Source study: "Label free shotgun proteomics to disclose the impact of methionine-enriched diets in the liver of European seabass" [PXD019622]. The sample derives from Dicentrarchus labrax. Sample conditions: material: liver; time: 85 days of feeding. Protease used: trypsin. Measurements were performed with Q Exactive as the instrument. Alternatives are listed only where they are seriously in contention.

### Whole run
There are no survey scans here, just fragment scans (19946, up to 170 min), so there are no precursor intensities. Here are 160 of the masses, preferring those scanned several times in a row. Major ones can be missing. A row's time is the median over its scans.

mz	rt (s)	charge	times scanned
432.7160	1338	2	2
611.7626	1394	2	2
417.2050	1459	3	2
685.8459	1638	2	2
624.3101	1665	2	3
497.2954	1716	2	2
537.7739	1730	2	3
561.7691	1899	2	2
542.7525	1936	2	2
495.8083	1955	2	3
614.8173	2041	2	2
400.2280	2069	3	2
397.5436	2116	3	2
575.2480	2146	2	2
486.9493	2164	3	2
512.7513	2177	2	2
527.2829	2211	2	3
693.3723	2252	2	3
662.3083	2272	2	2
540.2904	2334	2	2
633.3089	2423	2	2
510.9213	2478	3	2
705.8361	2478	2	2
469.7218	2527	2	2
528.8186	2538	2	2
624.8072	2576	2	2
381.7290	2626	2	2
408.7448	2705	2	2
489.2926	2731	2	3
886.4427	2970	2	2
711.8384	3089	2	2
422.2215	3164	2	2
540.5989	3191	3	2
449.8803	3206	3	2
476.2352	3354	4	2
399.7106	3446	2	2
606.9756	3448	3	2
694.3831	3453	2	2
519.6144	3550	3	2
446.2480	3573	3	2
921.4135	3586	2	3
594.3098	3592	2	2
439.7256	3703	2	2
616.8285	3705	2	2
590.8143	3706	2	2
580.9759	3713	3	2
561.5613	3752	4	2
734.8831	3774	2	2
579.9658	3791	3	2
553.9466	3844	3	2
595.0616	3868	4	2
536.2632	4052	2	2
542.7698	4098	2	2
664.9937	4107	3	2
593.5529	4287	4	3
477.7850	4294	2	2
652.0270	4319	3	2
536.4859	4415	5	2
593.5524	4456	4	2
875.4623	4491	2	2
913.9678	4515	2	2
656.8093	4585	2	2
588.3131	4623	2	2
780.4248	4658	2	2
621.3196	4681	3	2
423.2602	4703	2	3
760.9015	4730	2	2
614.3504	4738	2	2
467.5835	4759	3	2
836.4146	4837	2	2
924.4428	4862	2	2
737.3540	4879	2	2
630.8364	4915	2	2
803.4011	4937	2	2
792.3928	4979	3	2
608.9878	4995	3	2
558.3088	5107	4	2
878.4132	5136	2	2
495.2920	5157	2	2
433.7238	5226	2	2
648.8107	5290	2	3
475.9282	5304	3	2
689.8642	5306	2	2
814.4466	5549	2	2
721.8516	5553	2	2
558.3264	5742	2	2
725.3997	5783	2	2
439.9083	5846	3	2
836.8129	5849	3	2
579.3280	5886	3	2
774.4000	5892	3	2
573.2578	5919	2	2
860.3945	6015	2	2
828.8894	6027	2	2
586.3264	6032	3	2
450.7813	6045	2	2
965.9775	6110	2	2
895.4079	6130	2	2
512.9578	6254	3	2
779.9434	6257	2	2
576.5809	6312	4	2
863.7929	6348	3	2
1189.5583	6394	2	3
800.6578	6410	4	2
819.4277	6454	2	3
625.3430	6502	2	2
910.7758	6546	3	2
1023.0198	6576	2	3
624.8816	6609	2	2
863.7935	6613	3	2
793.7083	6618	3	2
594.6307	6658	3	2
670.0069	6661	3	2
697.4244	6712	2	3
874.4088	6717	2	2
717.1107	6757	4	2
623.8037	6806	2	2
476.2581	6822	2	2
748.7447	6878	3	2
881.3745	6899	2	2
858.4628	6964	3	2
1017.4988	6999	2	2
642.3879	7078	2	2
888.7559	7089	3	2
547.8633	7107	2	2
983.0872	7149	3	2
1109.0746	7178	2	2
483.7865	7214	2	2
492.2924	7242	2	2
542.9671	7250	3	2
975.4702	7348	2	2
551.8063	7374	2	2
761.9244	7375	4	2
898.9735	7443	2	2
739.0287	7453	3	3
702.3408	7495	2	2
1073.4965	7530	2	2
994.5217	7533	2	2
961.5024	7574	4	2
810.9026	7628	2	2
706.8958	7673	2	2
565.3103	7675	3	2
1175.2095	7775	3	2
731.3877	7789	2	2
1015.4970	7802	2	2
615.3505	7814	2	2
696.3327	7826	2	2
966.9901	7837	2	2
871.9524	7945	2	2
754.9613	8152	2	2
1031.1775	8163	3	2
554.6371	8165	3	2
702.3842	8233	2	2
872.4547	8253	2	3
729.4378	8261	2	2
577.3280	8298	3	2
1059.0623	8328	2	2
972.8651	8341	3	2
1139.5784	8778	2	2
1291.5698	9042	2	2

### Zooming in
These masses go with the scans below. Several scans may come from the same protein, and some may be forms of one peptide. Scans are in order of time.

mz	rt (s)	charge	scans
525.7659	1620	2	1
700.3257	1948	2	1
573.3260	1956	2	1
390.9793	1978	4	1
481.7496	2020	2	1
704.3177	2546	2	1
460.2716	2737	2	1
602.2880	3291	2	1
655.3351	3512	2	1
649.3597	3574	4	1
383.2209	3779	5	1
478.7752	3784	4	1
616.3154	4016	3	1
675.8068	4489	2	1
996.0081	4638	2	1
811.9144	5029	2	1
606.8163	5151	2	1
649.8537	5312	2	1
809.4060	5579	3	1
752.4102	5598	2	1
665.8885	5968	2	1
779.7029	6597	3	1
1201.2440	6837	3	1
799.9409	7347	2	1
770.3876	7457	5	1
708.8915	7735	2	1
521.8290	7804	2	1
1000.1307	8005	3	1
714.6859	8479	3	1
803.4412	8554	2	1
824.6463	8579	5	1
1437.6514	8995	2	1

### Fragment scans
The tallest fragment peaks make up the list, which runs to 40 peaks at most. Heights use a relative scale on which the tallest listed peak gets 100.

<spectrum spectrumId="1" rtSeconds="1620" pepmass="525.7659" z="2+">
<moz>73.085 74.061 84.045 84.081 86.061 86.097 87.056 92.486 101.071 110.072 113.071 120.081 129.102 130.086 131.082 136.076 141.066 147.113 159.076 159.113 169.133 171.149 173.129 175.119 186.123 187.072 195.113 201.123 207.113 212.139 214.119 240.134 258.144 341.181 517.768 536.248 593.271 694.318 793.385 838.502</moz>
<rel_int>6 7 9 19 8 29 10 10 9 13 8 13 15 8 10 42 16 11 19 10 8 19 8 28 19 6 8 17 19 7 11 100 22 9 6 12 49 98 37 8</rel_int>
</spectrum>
Likeliest peptide: GTVVTGTMER [0.99]
Source protein: Elongation factor Tu (tufm, A0A8P4GFF2)
Peak labels:
  74.061 imm(T)
  84.045 imm(E-18)
  131.082 a2
  141.066 b2-18
  159.076 b2
  173.129 internal TV-28
  175.119 y1
  201.123 internal TV
  240.134 b3-18
  258.144 b3
  536.248 y4
  593.271 y5
  694.318 y6
  793.385 y7

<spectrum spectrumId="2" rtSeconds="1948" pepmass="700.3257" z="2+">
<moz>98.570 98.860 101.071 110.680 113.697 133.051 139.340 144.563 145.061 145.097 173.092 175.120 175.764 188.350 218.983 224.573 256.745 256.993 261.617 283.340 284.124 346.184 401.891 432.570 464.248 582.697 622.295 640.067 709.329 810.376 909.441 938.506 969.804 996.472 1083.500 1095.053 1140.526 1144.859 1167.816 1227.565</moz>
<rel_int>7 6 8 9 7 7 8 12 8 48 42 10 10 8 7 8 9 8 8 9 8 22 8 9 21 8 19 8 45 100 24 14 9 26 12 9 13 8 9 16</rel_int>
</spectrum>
Likeliest peptide: TASGSSVTSFEGNR [0.99]
Source protein: N-myc downstream regulated 1a (ndrg1a, A0A8C4I191)
Peak labels:
  145.061 internal SG
  145.097 a2
  173.092 b2
  175.120 y1
  346.184 y3
  622.295 y5
  709.329 y6
  810.376 y7
  909.441 y8
  996.472 y9
  1083.500 y10
  1140.526 y11
  1227.565 y12

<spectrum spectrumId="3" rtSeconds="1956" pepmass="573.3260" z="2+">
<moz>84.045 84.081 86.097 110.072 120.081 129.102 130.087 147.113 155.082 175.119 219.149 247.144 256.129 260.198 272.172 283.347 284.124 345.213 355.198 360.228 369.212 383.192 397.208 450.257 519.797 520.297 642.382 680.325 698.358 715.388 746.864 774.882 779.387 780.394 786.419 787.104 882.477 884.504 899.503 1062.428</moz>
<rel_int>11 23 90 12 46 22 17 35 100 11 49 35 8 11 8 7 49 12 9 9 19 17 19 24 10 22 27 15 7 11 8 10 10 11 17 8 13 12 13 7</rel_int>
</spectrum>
Likeliest peptide: FVLATGERPR [0.99]
Source protein: thioredoxin-disulfide reductase (NADPH) (A0A8C4EY79)
Peak labels:
  84.045 imm(E-18)
  86.097 imm(L/I)
  120.081 imm(F)
  175.119 y1
  219.149 a2
  247.144 b2
  272.172 y2
  360.228 b3
  450.257 y8(2+)
  698.358 y6-17
  715.388 y6
  786.419 y7
  882.477 y8-17
  899.503 y8

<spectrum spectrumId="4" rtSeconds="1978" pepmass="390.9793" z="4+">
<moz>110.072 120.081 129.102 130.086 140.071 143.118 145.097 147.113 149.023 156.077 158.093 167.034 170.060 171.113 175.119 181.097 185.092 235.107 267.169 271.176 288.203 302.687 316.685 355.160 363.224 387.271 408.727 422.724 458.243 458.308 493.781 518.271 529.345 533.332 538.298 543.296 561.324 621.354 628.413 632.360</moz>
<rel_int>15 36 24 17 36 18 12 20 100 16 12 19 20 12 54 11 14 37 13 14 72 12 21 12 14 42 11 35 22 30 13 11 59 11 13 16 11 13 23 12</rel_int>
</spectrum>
Likeliest peptide: ETAAVRPHAVAAVLR [0.90]
Source protein: Elongation factor 1-beta (farsb, A0A8C4H412)
Peak labels:
  110.072 imm(H)
  143.118 internal AV-28
  158.093 y1-17
  171.113 internal AV
  175.119 y1
  271.176 y2-17
  288.203 y2
  355.160 b4-18
  387.271 y3
  422.724 b8-18(2+)
  458.243 b9-18(2+)
  458.308 y4
  529.345 y5
  543.296 b11-18(2+)
  628.413 y6

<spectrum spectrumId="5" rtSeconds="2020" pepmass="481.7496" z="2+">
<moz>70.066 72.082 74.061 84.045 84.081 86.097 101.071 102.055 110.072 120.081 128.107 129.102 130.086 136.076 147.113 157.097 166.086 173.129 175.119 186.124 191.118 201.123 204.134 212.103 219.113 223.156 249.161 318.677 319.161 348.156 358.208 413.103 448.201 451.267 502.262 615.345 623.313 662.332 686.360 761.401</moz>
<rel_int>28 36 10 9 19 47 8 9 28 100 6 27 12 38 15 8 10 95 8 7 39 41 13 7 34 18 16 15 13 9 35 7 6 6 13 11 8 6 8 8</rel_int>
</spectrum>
Likeliest peptide: FAELGSPNK [0.99]
Source protein: Cytosolic non-specific dipeptidase (cndp2, A0A8C4EXP8)
Peak labels:
  70.066 imm(P)
  84.045 imm(E-18)
  84.081 imm(K-17)
  86.097 imm(L/I)
  102.055 imm(E)
  120.081 imm(F)
  129.102 y1-18
  130.086 y1-17
  147.113 y1
  191.118 a2
  212.103 internal PN
  219.113 b2
  348.156 b3
  358.208 y3
  502.262 y5
  615.345 y6

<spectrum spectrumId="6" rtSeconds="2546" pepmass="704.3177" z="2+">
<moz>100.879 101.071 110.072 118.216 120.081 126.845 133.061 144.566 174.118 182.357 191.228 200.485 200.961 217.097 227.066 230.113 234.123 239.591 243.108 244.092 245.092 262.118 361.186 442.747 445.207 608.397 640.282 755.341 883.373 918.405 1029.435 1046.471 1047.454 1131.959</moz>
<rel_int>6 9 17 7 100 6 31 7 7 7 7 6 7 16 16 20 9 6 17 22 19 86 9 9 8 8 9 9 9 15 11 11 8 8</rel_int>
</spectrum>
Likeliest peptide: FNVEYHAGGATQN [0.99]
Source protein: Adenosine kinase (A0A8C4DC40)
Peak labels:
  101.071 imm(Q)
  110.072 imm(H)
  120.081 imm(F)
  133.061 y1
  230.113 internal TQ
  234.123 a2
  243.108 y2-18
  244.092 y2-17
  245.092 b2-17
  262.118 b2
  361.186 b3
  755.341 y8
  918.405 b8
  1029.435 b10-17
  1046.471 b10
  1047.454 y10

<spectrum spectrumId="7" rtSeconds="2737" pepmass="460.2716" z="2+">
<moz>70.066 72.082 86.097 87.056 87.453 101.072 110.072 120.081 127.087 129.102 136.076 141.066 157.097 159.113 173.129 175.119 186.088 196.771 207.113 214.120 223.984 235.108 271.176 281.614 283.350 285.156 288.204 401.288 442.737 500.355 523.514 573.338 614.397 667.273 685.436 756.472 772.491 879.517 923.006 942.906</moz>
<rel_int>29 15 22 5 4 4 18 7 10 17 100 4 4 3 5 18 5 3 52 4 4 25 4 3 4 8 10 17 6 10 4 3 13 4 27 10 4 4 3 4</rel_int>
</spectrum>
Likeliest peptide: YAANVIIR [0.99]
Source protein: Adenosine kinase (A0A8C4DC40)
Peak labels:
  72.082 imm(V)
  86.097 imm(L/I)
  87.056 imm(N)
  136.076 imm(Y)
  175.119 y1
  186.088 internal AN
  207.113 a2
  214.120 internal NV
  235.108 b2
  271.176 y2-17
  285.156 internal ANV
  288.204 y2
  401.288 y3
  500.355 y4
  614.397 y5
  685.436 y6
  756.472 y7

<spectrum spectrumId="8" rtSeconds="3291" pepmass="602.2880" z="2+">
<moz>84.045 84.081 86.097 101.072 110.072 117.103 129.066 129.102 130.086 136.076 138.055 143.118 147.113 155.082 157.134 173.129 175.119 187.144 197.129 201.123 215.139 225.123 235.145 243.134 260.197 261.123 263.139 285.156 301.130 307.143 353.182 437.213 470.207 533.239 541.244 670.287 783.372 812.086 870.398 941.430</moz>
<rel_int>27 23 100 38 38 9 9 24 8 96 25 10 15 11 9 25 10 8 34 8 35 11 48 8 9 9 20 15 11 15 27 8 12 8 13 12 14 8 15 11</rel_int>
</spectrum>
Likeliest peptide: VYASLEAYC[Carbamidomethyl]K [0.99]
Source protein: Retinoic acid receptor RXR (A0A8C4DZT8)
Peak labels:
  84.045 imm(E-18)
  84.081 imm(K-17)
  86.097 imm(L/I)
  129.102 y1-18
  130.086 y1-17
  136.076 imm(Y)
  147.113 y1
  173.129 internal SL-28
  201.123 internal SL
  215.139 internal LE-28
  225.123 internal LE-18
  235.145 a2
  243.134 internal LE
  263.139 b2
  307.143 y2
  470.207 y3
  541.244 y4
  670.287 y5
  783.372 y6
  870.398 y7
  941.430 y8

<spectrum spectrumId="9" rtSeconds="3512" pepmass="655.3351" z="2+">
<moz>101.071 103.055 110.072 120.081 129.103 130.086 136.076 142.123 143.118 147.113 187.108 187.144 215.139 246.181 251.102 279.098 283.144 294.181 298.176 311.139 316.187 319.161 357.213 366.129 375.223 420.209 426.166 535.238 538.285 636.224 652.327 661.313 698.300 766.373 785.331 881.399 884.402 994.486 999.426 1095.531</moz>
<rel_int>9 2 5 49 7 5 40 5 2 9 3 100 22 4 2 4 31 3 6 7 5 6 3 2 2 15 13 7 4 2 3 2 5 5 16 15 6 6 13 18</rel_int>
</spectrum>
Likeliest peptide: TITLDNNYEVK [0.99]
Source protein: Pre-mRNA-processing factor 19 (prpf19, A0A8P4GTV2)
Peak labels:
  129.103 y1-18
  130.086 y1-17
  136.076 imm(Y)
  147.113 y1
  187.144 a2
  215.139 b2
  246.181 y2
  298.176 b3-18
  316.187 b3
  357.213 y3-18
  375.223 y3
  538.285 y4
  652.327 y5
  766.373 y6
  881.399 y7
  994.486 y8
  1095.531 y9
Probable second peptide in the scan: FYDVSYDTGDK (2+), giving b2 311.139, y3 319.161, y4 420.209, b3 426.166, y5 535.238, y6 698.300, y7 785.331, y8 884.402, y9 999.426

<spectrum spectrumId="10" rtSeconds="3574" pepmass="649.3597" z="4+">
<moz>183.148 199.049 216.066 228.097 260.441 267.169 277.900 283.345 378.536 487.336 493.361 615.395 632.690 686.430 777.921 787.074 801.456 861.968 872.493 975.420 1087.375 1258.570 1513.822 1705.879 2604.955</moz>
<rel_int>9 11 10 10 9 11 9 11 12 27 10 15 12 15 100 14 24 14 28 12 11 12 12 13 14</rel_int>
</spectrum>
Likeliest peptide: VQLRPTVRPASSFDPAADAQALRK [0.90]
Source protein: Annexin (anxa6, A0A8C4HR28)
Peak labels:
  487.336 y4
  615.395 y5
  686.430 y6
  777.921 b14(2+)
  801.456 y7
  861.968 b16(2+)
  872.493 y8

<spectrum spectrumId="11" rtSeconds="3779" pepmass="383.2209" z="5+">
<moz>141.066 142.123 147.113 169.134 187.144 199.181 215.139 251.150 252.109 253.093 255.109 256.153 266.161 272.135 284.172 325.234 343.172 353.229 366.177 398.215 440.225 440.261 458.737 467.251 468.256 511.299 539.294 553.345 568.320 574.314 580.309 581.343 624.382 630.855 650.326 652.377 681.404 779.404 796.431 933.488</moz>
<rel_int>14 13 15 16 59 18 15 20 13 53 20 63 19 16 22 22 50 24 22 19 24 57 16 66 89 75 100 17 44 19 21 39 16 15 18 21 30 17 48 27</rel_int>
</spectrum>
Likeliest peptide: ADRPVILTIHDIGLNHK [0.99]
Source protein: N-myc downstream regulated 1a (ndrg1a, A0A8C4I191)
Peak labels:
  147.113 y1
  187.144 internal LT-28
  215.139 internal LT
  251.150 internal IH
  252.109 internal NH
  253.093 internal HD
  256.153 y4(2+)
  266.161 y2-18
  272.135 internal DR
  284.172 y2
  343.172 b3
  353.229 internal RPV
  366.177 internal IHD
  398.215 y3
  440.225 b4
  458.737 y8-17(2+)
  467.251 y8(2+)
  468.256 internal DRPV
  511.299 y4
  539.294 b5
  568.320 y5
  574.314 y10(2+)
  624.382 a6
  630.855 y11(2+)
  652.377 b6
  681.404 y6
  779.404 y7-17
  796.431 y7
  933.488 y8

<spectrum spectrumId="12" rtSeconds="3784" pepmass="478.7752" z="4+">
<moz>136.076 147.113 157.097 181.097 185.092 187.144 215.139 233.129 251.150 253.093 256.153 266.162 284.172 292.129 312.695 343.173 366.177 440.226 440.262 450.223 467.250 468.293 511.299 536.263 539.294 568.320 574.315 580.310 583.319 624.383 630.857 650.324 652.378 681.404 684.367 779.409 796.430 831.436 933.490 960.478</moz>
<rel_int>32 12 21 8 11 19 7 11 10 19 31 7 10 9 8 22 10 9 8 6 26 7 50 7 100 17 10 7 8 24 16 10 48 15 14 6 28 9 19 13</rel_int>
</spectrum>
The same neutral mass as scan 11, at another charge and at about the same time. The peaks in common include that scan's y4(2+), y5, y6, y7, y8, y8(2+), y10(2+) and y11(2+).
Likeliest peptide: ADRPVILTIHDIGLNHK [0.99]
Source protein: N-myc downstream regulated 1a (ndrg1a, A0A8C4I191)
Peak labels:
  147.113 y1
  187.144 internal LT-28
  215.139 internal LT
  251.150 internal IH
  253.093 internal HD
  256.153 y4(2+)
  266.162 y2-18
  284.172 y2
  343.173 b3
  366.177 internal IHD
  440.226 b4
  467.250 y8(2+)
  511.299 y4
  539.294 b5
  568.320 y5
  574.315 y10(2+)
  624.383 a6
  630.857 y11(2+)
  652.378 b6
  681.404 y6
  779.409 y7-17
  796.430 y7
  933.490 y8
Probable second peptide in the scan: SPYQEFTDHLAK (3+), giving b2 185.092, y4 468.293, y5 583.319, y6 684.367, y7 831.436, y8 960.478

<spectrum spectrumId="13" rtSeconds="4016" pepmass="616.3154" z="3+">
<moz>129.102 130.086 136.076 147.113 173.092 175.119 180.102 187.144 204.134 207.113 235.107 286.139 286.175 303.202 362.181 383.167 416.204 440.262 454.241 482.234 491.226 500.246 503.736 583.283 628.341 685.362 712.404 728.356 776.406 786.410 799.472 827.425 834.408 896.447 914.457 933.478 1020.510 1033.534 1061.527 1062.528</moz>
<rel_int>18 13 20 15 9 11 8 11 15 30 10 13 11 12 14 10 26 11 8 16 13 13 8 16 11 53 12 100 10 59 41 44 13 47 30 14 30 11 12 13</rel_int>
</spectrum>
Likeliest peptide: DERVDLVSFTGSTHVGK [0.99]
Source protein: Alpha-aminoadipic semialdehyde dehydrogenase (aldh7a1, A0A8P4GDB5)
Peak labels:
  129.102 y1-18
  130.086 y1-17
  147.113 y1
  204.134 y2
  207.113 internal SF-28
  235.107 internal SF
  286.175 y3-17
  303.202 y3
  383.167 b3-18
  440.262 y4
  482.234 b4-18
  500.246 b4
  628.341 y6
  685.362 y7
  728.356 b6
  786.410 y8
  827.425 b7
  896.447 b8-18
  914.457 b8
  933.478 y9
  1020.510 y10
  1033.534 a9
  1061.527 b9
  1062.528 b9 isotope

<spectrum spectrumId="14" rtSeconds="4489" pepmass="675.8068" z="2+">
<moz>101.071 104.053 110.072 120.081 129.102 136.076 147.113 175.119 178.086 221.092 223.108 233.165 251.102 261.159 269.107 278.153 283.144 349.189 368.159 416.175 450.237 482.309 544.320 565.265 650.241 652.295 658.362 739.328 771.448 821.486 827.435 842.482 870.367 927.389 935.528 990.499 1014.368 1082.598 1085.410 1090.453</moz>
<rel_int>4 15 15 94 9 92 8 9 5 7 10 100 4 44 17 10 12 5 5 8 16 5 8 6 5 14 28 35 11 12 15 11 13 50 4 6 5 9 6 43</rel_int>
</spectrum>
Likeliest peptide: LFYGMSSDTAMK [0.99]
Source protein: GMP reductase (GMPR, A0A8P4GHF8)
Peak labels:
  104.053 imm(M)
  120.081 imm(F)
  129.102 y1-18
  136.076 imm(Y)
  147.113 y1
  221.092 internal YG
  233.165 a2
  261.159 b2
  278.153 y2
  349.189 y3
  368.159 internal FYG
  450.237 y4
  565.265 y5
  652.295 y6
  739.328 y7
  870.367 y8
  927.389 y9
  1090.453 y10

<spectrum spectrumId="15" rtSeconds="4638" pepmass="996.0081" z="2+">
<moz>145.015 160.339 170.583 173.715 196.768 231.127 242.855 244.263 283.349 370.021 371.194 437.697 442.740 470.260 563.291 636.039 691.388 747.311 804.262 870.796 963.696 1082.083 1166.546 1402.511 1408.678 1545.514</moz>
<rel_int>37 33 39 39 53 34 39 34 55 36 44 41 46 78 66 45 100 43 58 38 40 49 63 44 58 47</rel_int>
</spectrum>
Likeliest peptide: VLQEILETGDSDKPSGFR [0.90]
Source protein: PDZ and LIM domain 1 (elfin) (pdlim1, A0A8P4G8V3)
Peak labels:
  371.194 internal LQE
  470.260 b4
  563.291 y5
  691.388 y6
  1166.546 y11
  1408.678 y13

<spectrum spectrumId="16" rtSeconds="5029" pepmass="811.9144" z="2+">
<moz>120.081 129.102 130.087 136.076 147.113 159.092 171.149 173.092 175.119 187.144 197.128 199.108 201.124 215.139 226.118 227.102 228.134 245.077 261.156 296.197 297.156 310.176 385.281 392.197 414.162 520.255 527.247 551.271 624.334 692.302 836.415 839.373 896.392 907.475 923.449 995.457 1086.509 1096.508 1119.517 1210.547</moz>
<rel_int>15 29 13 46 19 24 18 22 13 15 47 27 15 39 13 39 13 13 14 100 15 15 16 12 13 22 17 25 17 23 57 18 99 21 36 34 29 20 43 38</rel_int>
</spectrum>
Likeliest peptide: LTVVNTVGFGDQMNK [0.99]
Source protein: Septin (septin10, A0A8C4DIX8)
Peak labels:
  120.081 imm(F)
  129.102 y1-18
  130.087 y1-17
  147.113 y1
  187.144 a2
  197.128 b2-18
  201.124 internal TV
  215.139 b2
  261.156 y2
  296.197 b3-18
  392.197 y3
  520.255 y4
  692.302 y6
  839.373 y7
  896.392 y8
  995.457 y9
  1096.508 y10
  1210.547 y11

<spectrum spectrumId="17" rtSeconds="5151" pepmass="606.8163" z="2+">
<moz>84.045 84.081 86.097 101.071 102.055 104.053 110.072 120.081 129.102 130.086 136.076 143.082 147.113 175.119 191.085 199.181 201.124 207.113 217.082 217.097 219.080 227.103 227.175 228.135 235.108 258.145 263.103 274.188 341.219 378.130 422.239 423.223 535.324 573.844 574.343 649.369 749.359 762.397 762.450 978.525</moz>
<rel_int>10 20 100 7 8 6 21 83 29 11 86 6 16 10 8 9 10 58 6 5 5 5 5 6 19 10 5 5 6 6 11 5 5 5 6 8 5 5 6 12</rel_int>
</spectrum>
Likeliest peptide: AYSELNLFQK [0.99]
Source protein: Membrane insertase YidC/Oxa/ALB C-terminal domain-containing protein (LOC127364689, A0A8C4DVY6)
Peak labels:
  84.045 imm(E-18)
  84.081 imm(K-17)
  86.097 imm(L/I)
  101.071 imm(Q)
  102.055 imm(E)
  120.081 imm(F)
  129.102 y1-18
  130.086 y1-17
  136.076 imm(Y)
  147.113 y1
  207.113 a2
  217.082 internal SE
  217.097 b2-18
  228.135 internal LN
  235.108 b2
  258.145 y2-17
  341.219 internal LNL
  422.239 y3
  535.324 y4
  649.369 y5
  762.450 y6
  978.525 y8

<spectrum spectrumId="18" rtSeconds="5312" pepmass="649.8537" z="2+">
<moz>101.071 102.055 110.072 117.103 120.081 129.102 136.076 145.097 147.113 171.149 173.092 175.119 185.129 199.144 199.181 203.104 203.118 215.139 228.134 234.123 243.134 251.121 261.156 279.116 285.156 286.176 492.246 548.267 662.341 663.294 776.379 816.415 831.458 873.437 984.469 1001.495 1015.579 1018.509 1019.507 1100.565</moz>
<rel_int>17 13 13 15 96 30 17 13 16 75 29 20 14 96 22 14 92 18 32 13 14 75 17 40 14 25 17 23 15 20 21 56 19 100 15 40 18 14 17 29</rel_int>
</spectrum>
Likeliest peptide: VVVQGPGPWGFR [0.99]
Source protein: PDZ and LIM domain 1 (elfin) (pdlim1, A0A8P4G8V3)
Peak labels:
  101.071 imm(Q)
  120.081 imm(F)
  171.149 a2
  175.119 y1
  199.144 b2
  228.134 internal VQ
  285.156 internal VQG
  548.267 y4-17
  662.341 y5
  816.415 y7
  873.437 y8
  984.469 y9-17
  1001.495 y9
  1100.565 y10

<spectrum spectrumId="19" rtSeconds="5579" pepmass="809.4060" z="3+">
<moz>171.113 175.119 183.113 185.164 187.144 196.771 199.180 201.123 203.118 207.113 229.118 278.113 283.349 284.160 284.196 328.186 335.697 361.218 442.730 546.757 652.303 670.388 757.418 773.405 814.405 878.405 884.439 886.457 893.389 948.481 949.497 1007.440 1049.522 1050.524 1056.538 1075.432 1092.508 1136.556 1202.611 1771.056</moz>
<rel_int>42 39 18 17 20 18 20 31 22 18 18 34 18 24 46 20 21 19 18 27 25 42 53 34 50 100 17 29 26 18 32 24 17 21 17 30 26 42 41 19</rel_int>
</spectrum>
Likeliest peptide: DSPLEHHLYVVSYESPGEIVR [0.90]
Source protein: dipeptidyl-peptidase IV (LOC127350221, A0A8C4NW34)
Peak labels:
  175.119 y1
  335.697 y6(2+)
  546.757 b9(2+)
  670.388 y6
  757.418 y7
  886.457 y8
  1049.522 y9
  1050.524 y9 isotope
  1092.508 b9
  1136.556 y10

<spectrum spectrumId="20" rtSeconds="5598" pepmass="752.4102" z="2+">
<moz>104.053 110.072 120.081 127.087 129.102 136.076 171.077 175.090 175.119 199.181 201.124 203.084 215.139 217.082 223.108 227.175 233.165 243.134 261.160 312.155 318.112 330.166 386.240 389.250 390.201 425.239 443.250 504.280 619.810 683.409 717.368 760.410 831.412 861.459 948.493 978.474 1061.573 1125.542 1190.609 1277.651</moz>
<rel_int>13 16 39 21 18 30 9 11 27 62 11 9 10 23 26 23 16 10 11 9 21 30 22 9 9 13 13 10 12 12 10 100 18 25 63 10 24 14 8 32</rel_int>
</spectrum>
Likeliest peptide: LISELSTPFVNQR [0.99]
Source protein: TLC domain containing 4b (tlcd4b, A0A8P4G9T9)
Peak labels:
  120.081 imm(F)
  175.119 y1
  199.181 a2
  201.124 internal IS
  215.139 internal EL-28
  217.082 internal SE
  227.175 b2
  243.134 internal EL
  312.155 internal ISE-18
  330.166 internal ISE
  425.239 b4-18
  443.250 b4
  760.410 y6
  861.459 y7
  948.493 y8
  1061.573 y9
  1190.609 y10
  1277.651 y11

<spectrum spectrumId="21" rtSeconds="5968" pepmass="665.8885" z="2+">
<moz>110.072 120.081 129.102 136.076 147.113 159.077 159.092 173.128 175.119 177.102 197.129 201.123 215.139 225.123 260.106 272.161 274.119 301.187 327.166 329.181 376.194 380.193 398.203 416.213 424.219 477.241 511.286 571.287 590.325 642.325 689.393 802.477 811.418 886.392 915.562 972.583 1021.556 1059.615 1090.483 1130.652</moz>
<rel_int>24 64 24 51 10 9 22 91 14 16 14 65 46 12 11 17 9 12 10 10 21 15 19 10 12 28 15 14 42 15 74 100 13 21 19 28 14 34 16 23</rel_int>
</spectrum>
Likeliest peptide: SLASGIIVLTGSGR [0.99]
Source protein: Pyruvate kinase (pkma, A0A8C4EPV1)
Peak labels:
  159.077 internal AS
  173.128 a2
  175.119 y1
  197.129 internal LT-18
  201.123 b2
  215.139 internal LT
  272.161 b3
  329.181 internal LASG
  376.194 y4
  398.203 b5-18
  416.213 b5
  477.241 y5
  511.286 b6-18
  590.325 y6
  689.393 y7
  802.477 y8
  915.562 y9
  972.583 y10
  1059.615 y11
  1130.652 y12
Probable second peptide in the scan: ELGFDEAFNYK (2+), giving y1 147.113, y3 424.219, y4 571.287, y5 642.325, y7 886.392, y9 1090.483

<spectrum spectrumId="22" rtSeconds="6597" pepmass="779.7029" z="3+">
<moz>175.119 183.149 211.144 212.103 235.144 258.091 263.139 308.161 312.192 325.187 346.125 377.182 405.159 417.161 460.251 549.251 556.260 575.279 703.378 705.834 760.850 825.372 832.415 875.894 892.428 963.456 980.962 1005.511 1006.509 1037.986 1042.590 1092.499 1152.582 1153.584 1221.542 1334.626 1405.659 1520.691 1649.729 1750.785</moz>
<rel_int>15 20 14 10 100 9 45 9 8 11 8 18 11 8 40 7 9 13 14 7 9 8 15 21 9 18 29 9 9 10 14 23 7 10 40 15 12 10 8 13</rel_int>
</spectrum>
Likeliest peptide: YVNPLTEDAIEEMEKDGVER [0.99]
Source protein: Ferrochelatase (fech, A0A8P4KBL2)
Peak labels:
  175.119 y1
  183.149 internal PL-28
  211.144 internal PL
  212.103 internal NP
  235.144 a2
  263.139 b2
  312.192 internal PLT
  325.187 internal NPL
  346.125 internal TED
  377.182 b3
  417.161 internal TEDA
  460.251 y4
  556.260 internal PLTED
  575.279 y5
  703.378 y6
  760.850 y13(2+)
  825.372 y14(2+)
  832.415 y7
  875.894 y15(2+)
  963.456 y8
  980.962 y17(2+)
  1037.986 y18(2+)
  1092.499 y9
  1221.542 y10
  1334.626 y11
  1405.659 y12
  1520.691 y13
  1649.729 y14
  1750.785 y15

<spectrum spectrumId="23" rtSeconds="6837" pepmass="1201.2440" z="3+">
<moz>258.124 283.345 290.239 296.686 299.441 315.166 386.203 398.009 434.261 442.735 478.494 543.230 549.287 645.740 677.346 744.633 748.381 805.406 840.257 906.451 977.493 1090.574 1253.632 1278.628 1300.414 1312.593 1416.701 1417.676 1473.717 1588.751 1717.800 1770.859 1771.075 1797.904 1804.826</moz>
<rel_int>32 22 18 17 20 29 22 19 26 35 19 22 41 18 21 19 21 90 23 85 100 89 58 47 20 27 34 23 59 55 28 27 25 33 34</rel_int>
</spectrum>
Likeliest peptide: TNVANFPGHSGPVTSIAFSEN[Deamidated]GYYLATGAQDSSLK [0.98]
Source protein: Pre-mRNA-processing factor 19 (prpf19, A0A8P4GTV2)
Peak labels:
  315.166 b3
  386.203 b4
  434.261 y4
  549.287 y5
  677.346 y6
  748.381 y7
  805.406 y8
  906.451 y9
  977.493 y10
  1090.574 y11
  1253.632 y12
  1278.628 b13
  1416.701 y13
  1473.717 y14
  1588.751 y15
  1717.800 y16
  1797.904 b18
  1804.826 y17

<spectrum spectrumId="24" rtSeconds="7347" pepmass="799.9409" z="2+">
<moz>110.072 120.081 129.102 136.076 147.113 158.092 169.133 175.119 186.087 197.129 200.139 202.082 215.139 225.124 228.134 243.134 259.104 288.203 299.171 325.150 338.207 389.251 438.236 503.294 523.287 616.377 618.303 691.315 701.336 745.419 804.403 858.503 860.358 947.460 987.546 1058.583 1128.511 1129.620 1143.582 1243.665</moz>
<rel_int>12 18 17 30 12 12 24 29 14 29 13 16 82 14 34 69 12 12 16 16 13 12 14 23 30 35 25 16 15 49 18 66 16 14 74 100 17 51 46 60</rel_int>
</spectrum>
Likeliest peptide: ELLNAAELELNTLR [0.99]
Source protein: Nucleoprotein TPR (tprb, A0A8C4IXG9)
Peak labels:
  158.092 y1-17
  175.119 y1
  186.087 internal NA
  200.139 internal LN-28
  215.139 a2
  225.124 b2-18
  228.134 internal LN
  243.134 b2
  288.203 y2
  299.171 internal LNA
  338.207 b3-18
  389.251 y3
  503.294 y4
  523.287 b5-18
  616.377 y5
  745.419 y6
  858.503 y7
  987.546 y8
  1058.583 y9
  1129.620 y10
  1243.665 y11

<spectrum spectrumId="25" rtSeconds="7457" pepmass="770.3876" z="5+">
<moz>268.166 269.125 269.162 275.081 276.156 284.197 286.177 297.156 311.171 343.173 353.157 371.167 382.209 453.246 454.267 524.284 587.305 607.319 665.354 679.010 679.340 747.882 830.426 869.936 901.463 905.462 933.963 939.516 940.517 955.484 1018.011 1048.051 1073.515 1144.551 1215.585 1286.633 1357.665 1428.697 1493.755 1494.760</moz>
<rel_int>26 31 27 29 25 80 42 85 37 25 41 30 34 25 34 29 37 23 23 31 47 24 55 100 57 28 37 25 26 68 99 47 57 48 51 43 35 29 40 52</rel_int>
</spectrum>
Likeliest peptide: no reliable match

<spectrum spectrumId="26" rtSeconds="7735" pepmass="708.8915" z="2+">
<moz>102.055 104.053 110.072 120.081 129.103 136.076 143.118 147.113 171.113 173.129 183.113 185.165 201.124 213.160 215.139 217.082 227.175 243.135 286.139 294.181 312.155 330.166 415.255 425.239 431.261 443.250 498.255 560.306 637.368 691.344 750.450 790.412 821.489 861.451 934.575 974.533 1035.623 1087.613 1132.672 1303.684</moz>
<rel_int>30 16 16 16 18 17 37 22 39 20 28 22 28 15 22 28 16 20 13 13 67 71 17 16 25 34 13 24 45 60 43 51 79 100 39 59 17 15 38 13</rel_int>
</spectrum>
Likeliest peptide: ISELLAVMENGLK [0.99]
Source protein: Glutathione S-transferase LANCL1 (lancl1, A0A8P4FVB0)
Peak labels:
  102.055 imm(E)
  104.053 imm(M)
  129.103 y1-18
  143.118 internal AV-28
  147.113 y1
  171.113 internal AV
  173.129 a2
  183.113 b2-18
  201.124 b2
  215.139 internal EL-28
  217.082 internal SE
  227.175 internal LL
  243.135 internal EL
  312.155 b3-18
  330.166 b3
  415.255 a4
  425.239 b4-18
  431.261 y4
  443.250 b4
  560.306 y5
  691.344 y6
  790.412 y7
  861.451 y8
  974.533 y9
  1087.613 y10
  1303.684 y12

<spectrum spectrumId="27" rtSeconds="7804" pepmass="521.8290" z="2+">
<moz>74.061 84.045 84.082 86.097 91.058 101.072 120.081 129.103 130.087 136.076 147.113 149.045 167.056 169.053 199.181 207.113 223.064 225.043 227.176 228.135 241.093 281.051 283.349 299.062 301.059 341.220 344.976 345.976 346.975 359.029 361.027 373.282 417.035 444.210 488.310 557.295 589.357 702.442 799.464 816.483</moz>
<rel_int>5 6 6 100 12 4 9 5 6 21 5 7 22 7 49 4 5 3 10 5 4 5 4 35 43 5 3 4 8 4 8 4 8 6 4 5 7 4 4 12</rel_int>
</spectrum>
Likeliest peptide: LINLTDLLK [0.50] / LINLTDILK [0.50]
Leucine and isoleucine cannot be told apart here.
Source protein: Phosphatidylinositol 4,5-bisphosphate 3-kinase catalytic subunit alpha isoform (LOC127361924, A0A8P4KPG5)
Peak labels, assuming the first:
  74.061 imm(T)
  84.082 imm(K-17)
  86.097 imm(L/I)
  129.103 y1-18
  130.087 y1-17
  147.113 y1
  199.181 a2
  227.176 b2
  228.135 internal IN
  341.220 b3
  373.282 y3
  444.210 internal NLTD
  488.310 y4
  589.357 y5
  702.442 y6
  799.464 y7-17
  816.483 y7

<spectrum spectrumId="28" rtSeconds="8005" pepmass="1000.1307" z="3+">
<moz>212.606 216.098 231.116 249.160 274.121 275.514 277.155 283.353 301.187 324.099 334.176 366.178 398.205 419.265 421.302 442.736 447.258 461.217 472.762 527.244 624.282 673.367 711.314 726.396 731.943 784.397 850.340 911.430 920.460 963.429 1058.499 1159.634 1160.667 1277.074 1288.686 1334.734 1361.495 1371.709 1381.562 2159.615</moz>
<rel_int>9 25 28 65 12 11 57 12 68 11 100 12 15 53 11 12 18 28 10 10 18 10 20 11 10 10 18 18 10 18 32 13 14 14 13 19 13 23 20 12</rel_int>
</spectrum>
Likeliest peptide: YLGIPGDKEYC[Carbamidomethyl]ITSDDLFSLSYC[Carbamidomethyl]PGK [0.90]
Source protein: thioredoxin-disulfide reductase (NADPH) (A0A8C4EY79)
Peak labels:
  231.116 y4(2+)
  249.160 a2
  274.121 internal C[Carbamidomethyl]I
  277.155 b2
  301.187 y3
  324.099 internal YC[Carbamidomethyl]
  334.176 b3
  398.205 internal PGDK
  419.265 a4
  447.258 b4
  461.217 y4
  527.244 internal PGDKE
  624.282 y5
  711.314 y6
  911.430 y8
  1058.499 y9

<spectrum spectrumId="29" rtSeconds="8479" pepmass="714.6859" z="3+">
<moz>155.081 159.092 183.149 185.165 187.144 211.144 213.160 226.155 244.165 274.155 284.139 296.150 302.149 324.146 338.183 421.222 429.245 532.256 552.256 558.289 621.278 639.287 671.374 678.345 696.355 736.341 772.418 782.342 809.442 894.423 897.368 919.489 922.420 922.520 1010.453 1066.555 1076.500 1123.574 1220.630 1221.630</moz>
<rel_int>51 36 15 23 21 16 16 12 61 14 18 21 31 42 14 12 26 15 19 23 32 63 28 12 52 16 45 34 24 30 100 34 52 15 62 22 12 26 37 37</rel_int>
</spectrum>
Likeliest peptide: HWLDSPWPGFFTLEGQPK [0.99]
Source protein: 2-oxoglutarate dehydrogenase complex component E1 (OGDH, A0A8P4FZA4)
Peak labels:
  155.081 internal PG
  159.092 imm(W)
  226.155 y2-18
  244.165 y2
  284.139 internal PW
  296.150 a2
  302.149 internal PGF
  324.146 b2
  429.245 y4
  552.256 b4
  558.289 y5
  621.278 b5-18
  639.287 b5
  671.374 y6
  736.341 b6
  772.418 y7
  894.423 a7
  919.489 y8
  922.420 b7
  1066.555 y9
  1076.500 b9
  1123.574 y10
  1220.630 y11
  1221.630 y11 isotope

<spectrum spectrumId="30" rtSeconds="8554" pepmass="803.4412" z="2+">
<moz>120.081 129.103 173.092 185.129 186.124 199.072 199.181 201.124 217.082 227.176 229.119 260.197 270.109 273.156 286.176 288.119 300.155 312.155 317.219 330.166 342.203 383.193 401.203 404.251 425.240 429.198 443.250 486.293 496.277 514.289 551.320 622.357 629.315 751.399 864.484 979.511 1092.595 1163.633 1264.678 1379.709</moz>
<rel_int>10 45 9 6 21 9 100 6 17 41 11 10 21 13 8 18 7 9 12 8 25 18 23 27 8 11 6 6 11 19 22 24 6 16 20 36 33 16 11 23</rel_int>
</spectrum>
Likeliest peptide: LLDTALDLEAFSGKL [0.99]
Source protein: 2-oxoglutarate dehydrogenase complex component E1 (OGDH, A0A8P4FZA4)
Peak labels:
  120.081 imm(F)
  173.092 internal TA
  185.129 internal AL
  186.124 internal GK
  199.072 internal DT-18
  199.181 a2
  201.124 internal LD-28
  217.082 internal DT
  227.176 b2
  229.119 internal LD
  260.197 y2
  270.109 internal DTA-18
  273.156 internal SGK
  286.176 internal TAL
  288.119 internal DTA
  300.155 internal ALD
  312.155 internal LDT-18
  317.219 y3
  330.166 internal LDT
  342.203 b3
  401.203 internal LDTA
  404.251 y4
  425.240 b4-18
  429.198 internal DLEA
  443.250 b4
  486.293 a5
  496.277 b5-18
  514.289 b5
  551.320 y5
  622.357 y6
  751.399 y7
  864.484 y8
  979.511 y9
  1092.595 y10
  1163.633 y11
  1264.678 y12
  1379.709 y13

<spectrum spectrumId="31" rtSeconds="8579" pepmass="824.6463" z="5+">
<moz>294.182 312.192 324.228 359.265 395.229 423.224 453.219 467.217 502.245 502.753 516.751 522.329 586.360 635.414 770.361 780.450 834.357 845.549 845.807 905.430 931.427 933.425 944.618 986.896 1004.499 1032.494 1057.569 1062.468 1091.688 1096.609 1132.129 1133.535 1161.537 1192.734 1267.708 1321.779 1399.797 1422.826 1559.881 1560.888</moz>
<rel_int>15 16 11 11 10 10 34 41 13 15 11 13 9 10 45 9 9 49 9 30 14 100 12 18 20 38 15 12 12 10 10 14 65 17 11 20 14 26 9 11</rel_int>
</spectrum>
Likeliest peptide: VMDRPGNYVEPTIITGLAHDAPIVHTETFVPILYVLK [0.99]
Source protein: Alpha-aminoadipic semialdehyde dehydrogenase (aldh7a1, A0A8P4GDB5)
Peak labels:
  294.182 internal PTI-18
  312.192 internal PTI
  324.228 internal PIL
  359.265 y3
  467.217 b8(2+)
  502.245 b4
  516.751 b9(2+)
  522.329 y4
  586.360 internal PILYV
  635.414 y5
  770.361 b7
  780.450 y13(2+)
  845.549 y7
  905.430 a8
  933.425 b8
  944.618 y8
  986.896 y27(3+)
  1004.499 a9
  1032.494 b9
  1091.688 y9
  1096.609 y19(2+)
  1132.129 y20(2+)
  1133.535 a10
  1161.537 b10
  1192.734 y10
  1267.708 y23(2+)
  1321.779 y11
  1422.826 y12
  1559.881 y13
  1560.888 y13 isotope

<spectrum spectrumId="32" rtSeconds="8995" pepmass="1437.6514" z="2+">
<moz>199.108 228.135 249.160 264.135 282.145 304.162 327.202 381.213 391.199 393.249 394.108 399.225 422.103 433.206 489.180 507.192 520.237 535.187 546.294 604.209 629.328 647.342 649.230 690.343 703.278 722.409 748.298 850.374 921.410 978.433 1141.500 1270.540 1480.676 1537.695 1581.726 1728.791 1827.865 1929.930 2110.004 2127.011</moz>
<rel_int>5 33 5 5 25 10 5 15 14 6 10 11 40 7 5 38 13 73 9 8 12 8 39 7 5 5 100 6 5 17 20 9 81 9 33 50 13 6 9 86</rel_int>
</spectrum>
Likeliest peptide: C[Pyro-carbamidomethyl]DYINVPTTVFTPLEYGAC[Carbamidomethyl]GLSEER [0.70] / another sequence or form [0.30]
Source protein: thioredoxin-disulfide reductase (NADPH) (A0A8C4EY79), if the peptide is right
Peak labels:
  199.108 internal PT
  228.135 internal IN
  304.162 y2
  327.202 internal INV
  391.199 internal YIN
  394.108 a3
  399.225 internal VPTT
  422.103 b3
  433.206 y3
  507.192 a4
  520.237 y4
  535.187 b4
  546.294 internal PTTVF
  647.342 internal PTTVFT
  649.230 b5
  690.343 y6
  748.298 b6
  850.374 y7
  921.410 y8
  978.433 y9
  1141.500 y10
  1270.540 y11
  1480.676 y13
  1581.726 y14
  1728.791 y15
  1827.865 y16
  2127.011 y19

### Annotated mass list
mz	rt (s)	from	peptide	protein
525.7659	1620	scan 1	GTVVTGTMER	tufm
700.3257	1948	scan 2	TASGSSVTSFEGNR	ndrg1a
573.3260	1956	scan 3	FVLATGERPR	thioredoxin-disulfide reductase (NADPH) (A0A8C4EY79)
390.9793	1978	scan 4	ETAAVRPHAVAAVLR	farsb
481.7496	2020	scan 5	FAELGSPNK	cndp2
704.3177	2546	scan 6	FNVEYHAGGATQN	Adenosine kinase (A0A8C4DC40)
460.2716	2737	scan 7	YAANVIIR	Adenosine kinase (A0A8C4DC40)
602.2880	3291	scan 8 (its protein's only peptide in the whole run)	VYASLEAYC[Carbamidomethyl]K	Retinoic acid receptor RXR (A0A8C4DZT8) (rests on one peptide)
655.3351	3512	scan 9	TITLDNNYEVK	prpf19
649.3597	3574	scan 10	VQLRPTVRPASSFDPAADAQALRK	anxa6
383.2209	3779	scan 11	ADRPVILTIHDIGLNHK	ndrg1a
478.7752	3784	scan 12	ADRPVILTIHDIGLNHK	ndrg1a
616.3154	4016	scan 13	DERVDLVSFTGSTHVGK	aldh7a1
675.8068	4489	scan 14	LFYGMSSDTAMK	GMPR
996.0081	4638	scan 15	VLQEILETGDSDKPSGFR	pdlim1
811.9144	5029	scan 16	LTVVNTVGFGDQMNK	septin10
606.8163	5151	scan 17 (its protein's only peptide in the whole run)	AYSELNLFQK	Membrane insertase YidC/Oxa/ALB C-terminal domain-containing protein (A0A8C4DVY6) (rests on one peptide)
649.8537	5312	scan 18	VVVQGPGPWGFR	pdlim1
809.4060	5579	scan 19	DSPLEHHLYVVSYESPGEIVR	dipeptidyl-peptidase IV (A0A8C4NW34)
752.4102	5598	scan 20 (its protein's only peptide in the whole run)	LISELSTPFVNQR	tlcd4b (rests on one peptide)
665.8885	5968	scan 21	SLASGIIVLTGSGR	pkma
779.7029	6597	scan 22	YVNPLTEDAIEEMEKDGVER	fech
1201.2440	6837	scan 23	TNVANFPGHSGPVTSIAFSEN[Deamidated]GYYLATGAQDSSLK	prpf19
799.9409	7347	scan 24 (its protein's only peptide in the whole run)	ELLNAAELELNTLR	tprb (rests on one peptide)
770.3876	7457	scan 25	no label	-
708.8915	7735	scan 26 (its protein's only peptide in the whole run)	ISELLAVMENGLK	lancl1 (rests on one peptide)
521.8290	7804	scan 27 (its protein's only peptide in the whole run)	LINLTDLLK (I or L uncertain)	Phosphatidylinositol 4,5-bisphosphate 3-kinase catalytic subunit alpha isoform (A0A8P4KPG5) (rests on one peptide)
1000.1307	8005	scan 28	YLGIPGDKEYC[Carbamidomethyl]ITSDDLFSLSYC[Carbamidomethyl]PGK	thioredoxin-disulfide reductase (NADPH) (A0A8C4EY79)
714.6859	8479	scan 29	HWLDSPWPGFFTLEGQPK	OGDH
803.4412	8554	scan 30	LLDTALDLEAFSGKL	OGDH
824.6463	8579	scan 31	VMDRPGNYVEPTIITGLAHDAPIVHTETFVPILYVLK	aldh7a1
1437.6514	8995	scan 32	C[Pyro-carbamidomethyl]DYINVPTTVFTPLEYGAC[Carbamidomethyl]GLSEER (uncertain)	thioredoxin-disulfide reductase (NADPH) (A0A8C4EY79), if the peptide is right

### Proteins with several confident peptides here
- Scans 2, 11 and 12: 2 peptides of N-myc downstream regulated 1a (ndrg1a, A0A8C4I191). These scans cover residues 158-174 and 432-445 of its 504 residues.
- Scans 3 and 28: 2 peptides of thioredoxin-disulfide reductase (NADPH) (A0A8C4EY79). These scans cover residues 260-295 of its 602 residues. Scan 32 may belong here too.
- Scans 6 and 7: 2 peptides of Adenosine kinase (A0A8C4DC40). These scans cover residues 93-105 and 362-369 of its 382 residues.
- Scans 9 and 23: 2 peptides of Pre-mRNA-processing factor 19 (prpf19, A0A8P4GTV2). These scans cover residues 384-418 and 430-440 of its 541 residues.
- Scans 13 and 31: 2 peptides of Alpha-aminoadipic semialdehyde dehydrogenase (aldh7a1, A0A8P4GDB5). These scans cover residues 267-283 and 404-440 of its 542 residues.
- Scans 15 and 18: 2 peptides of PDZ and LIM domain 1 (elfin) (pdlim1, A0A8P4G8V3). These scans cover residues 5-16 and 212-229 of its 320 residues.
- Scans 29 and 30: 2 peptides of 2-oxoglutarate dehydrogenase complex component E1 (OGDH, A0A8P4FZA4). These scans cover residues 605-622 and 1030-1044 of its 1044 residues.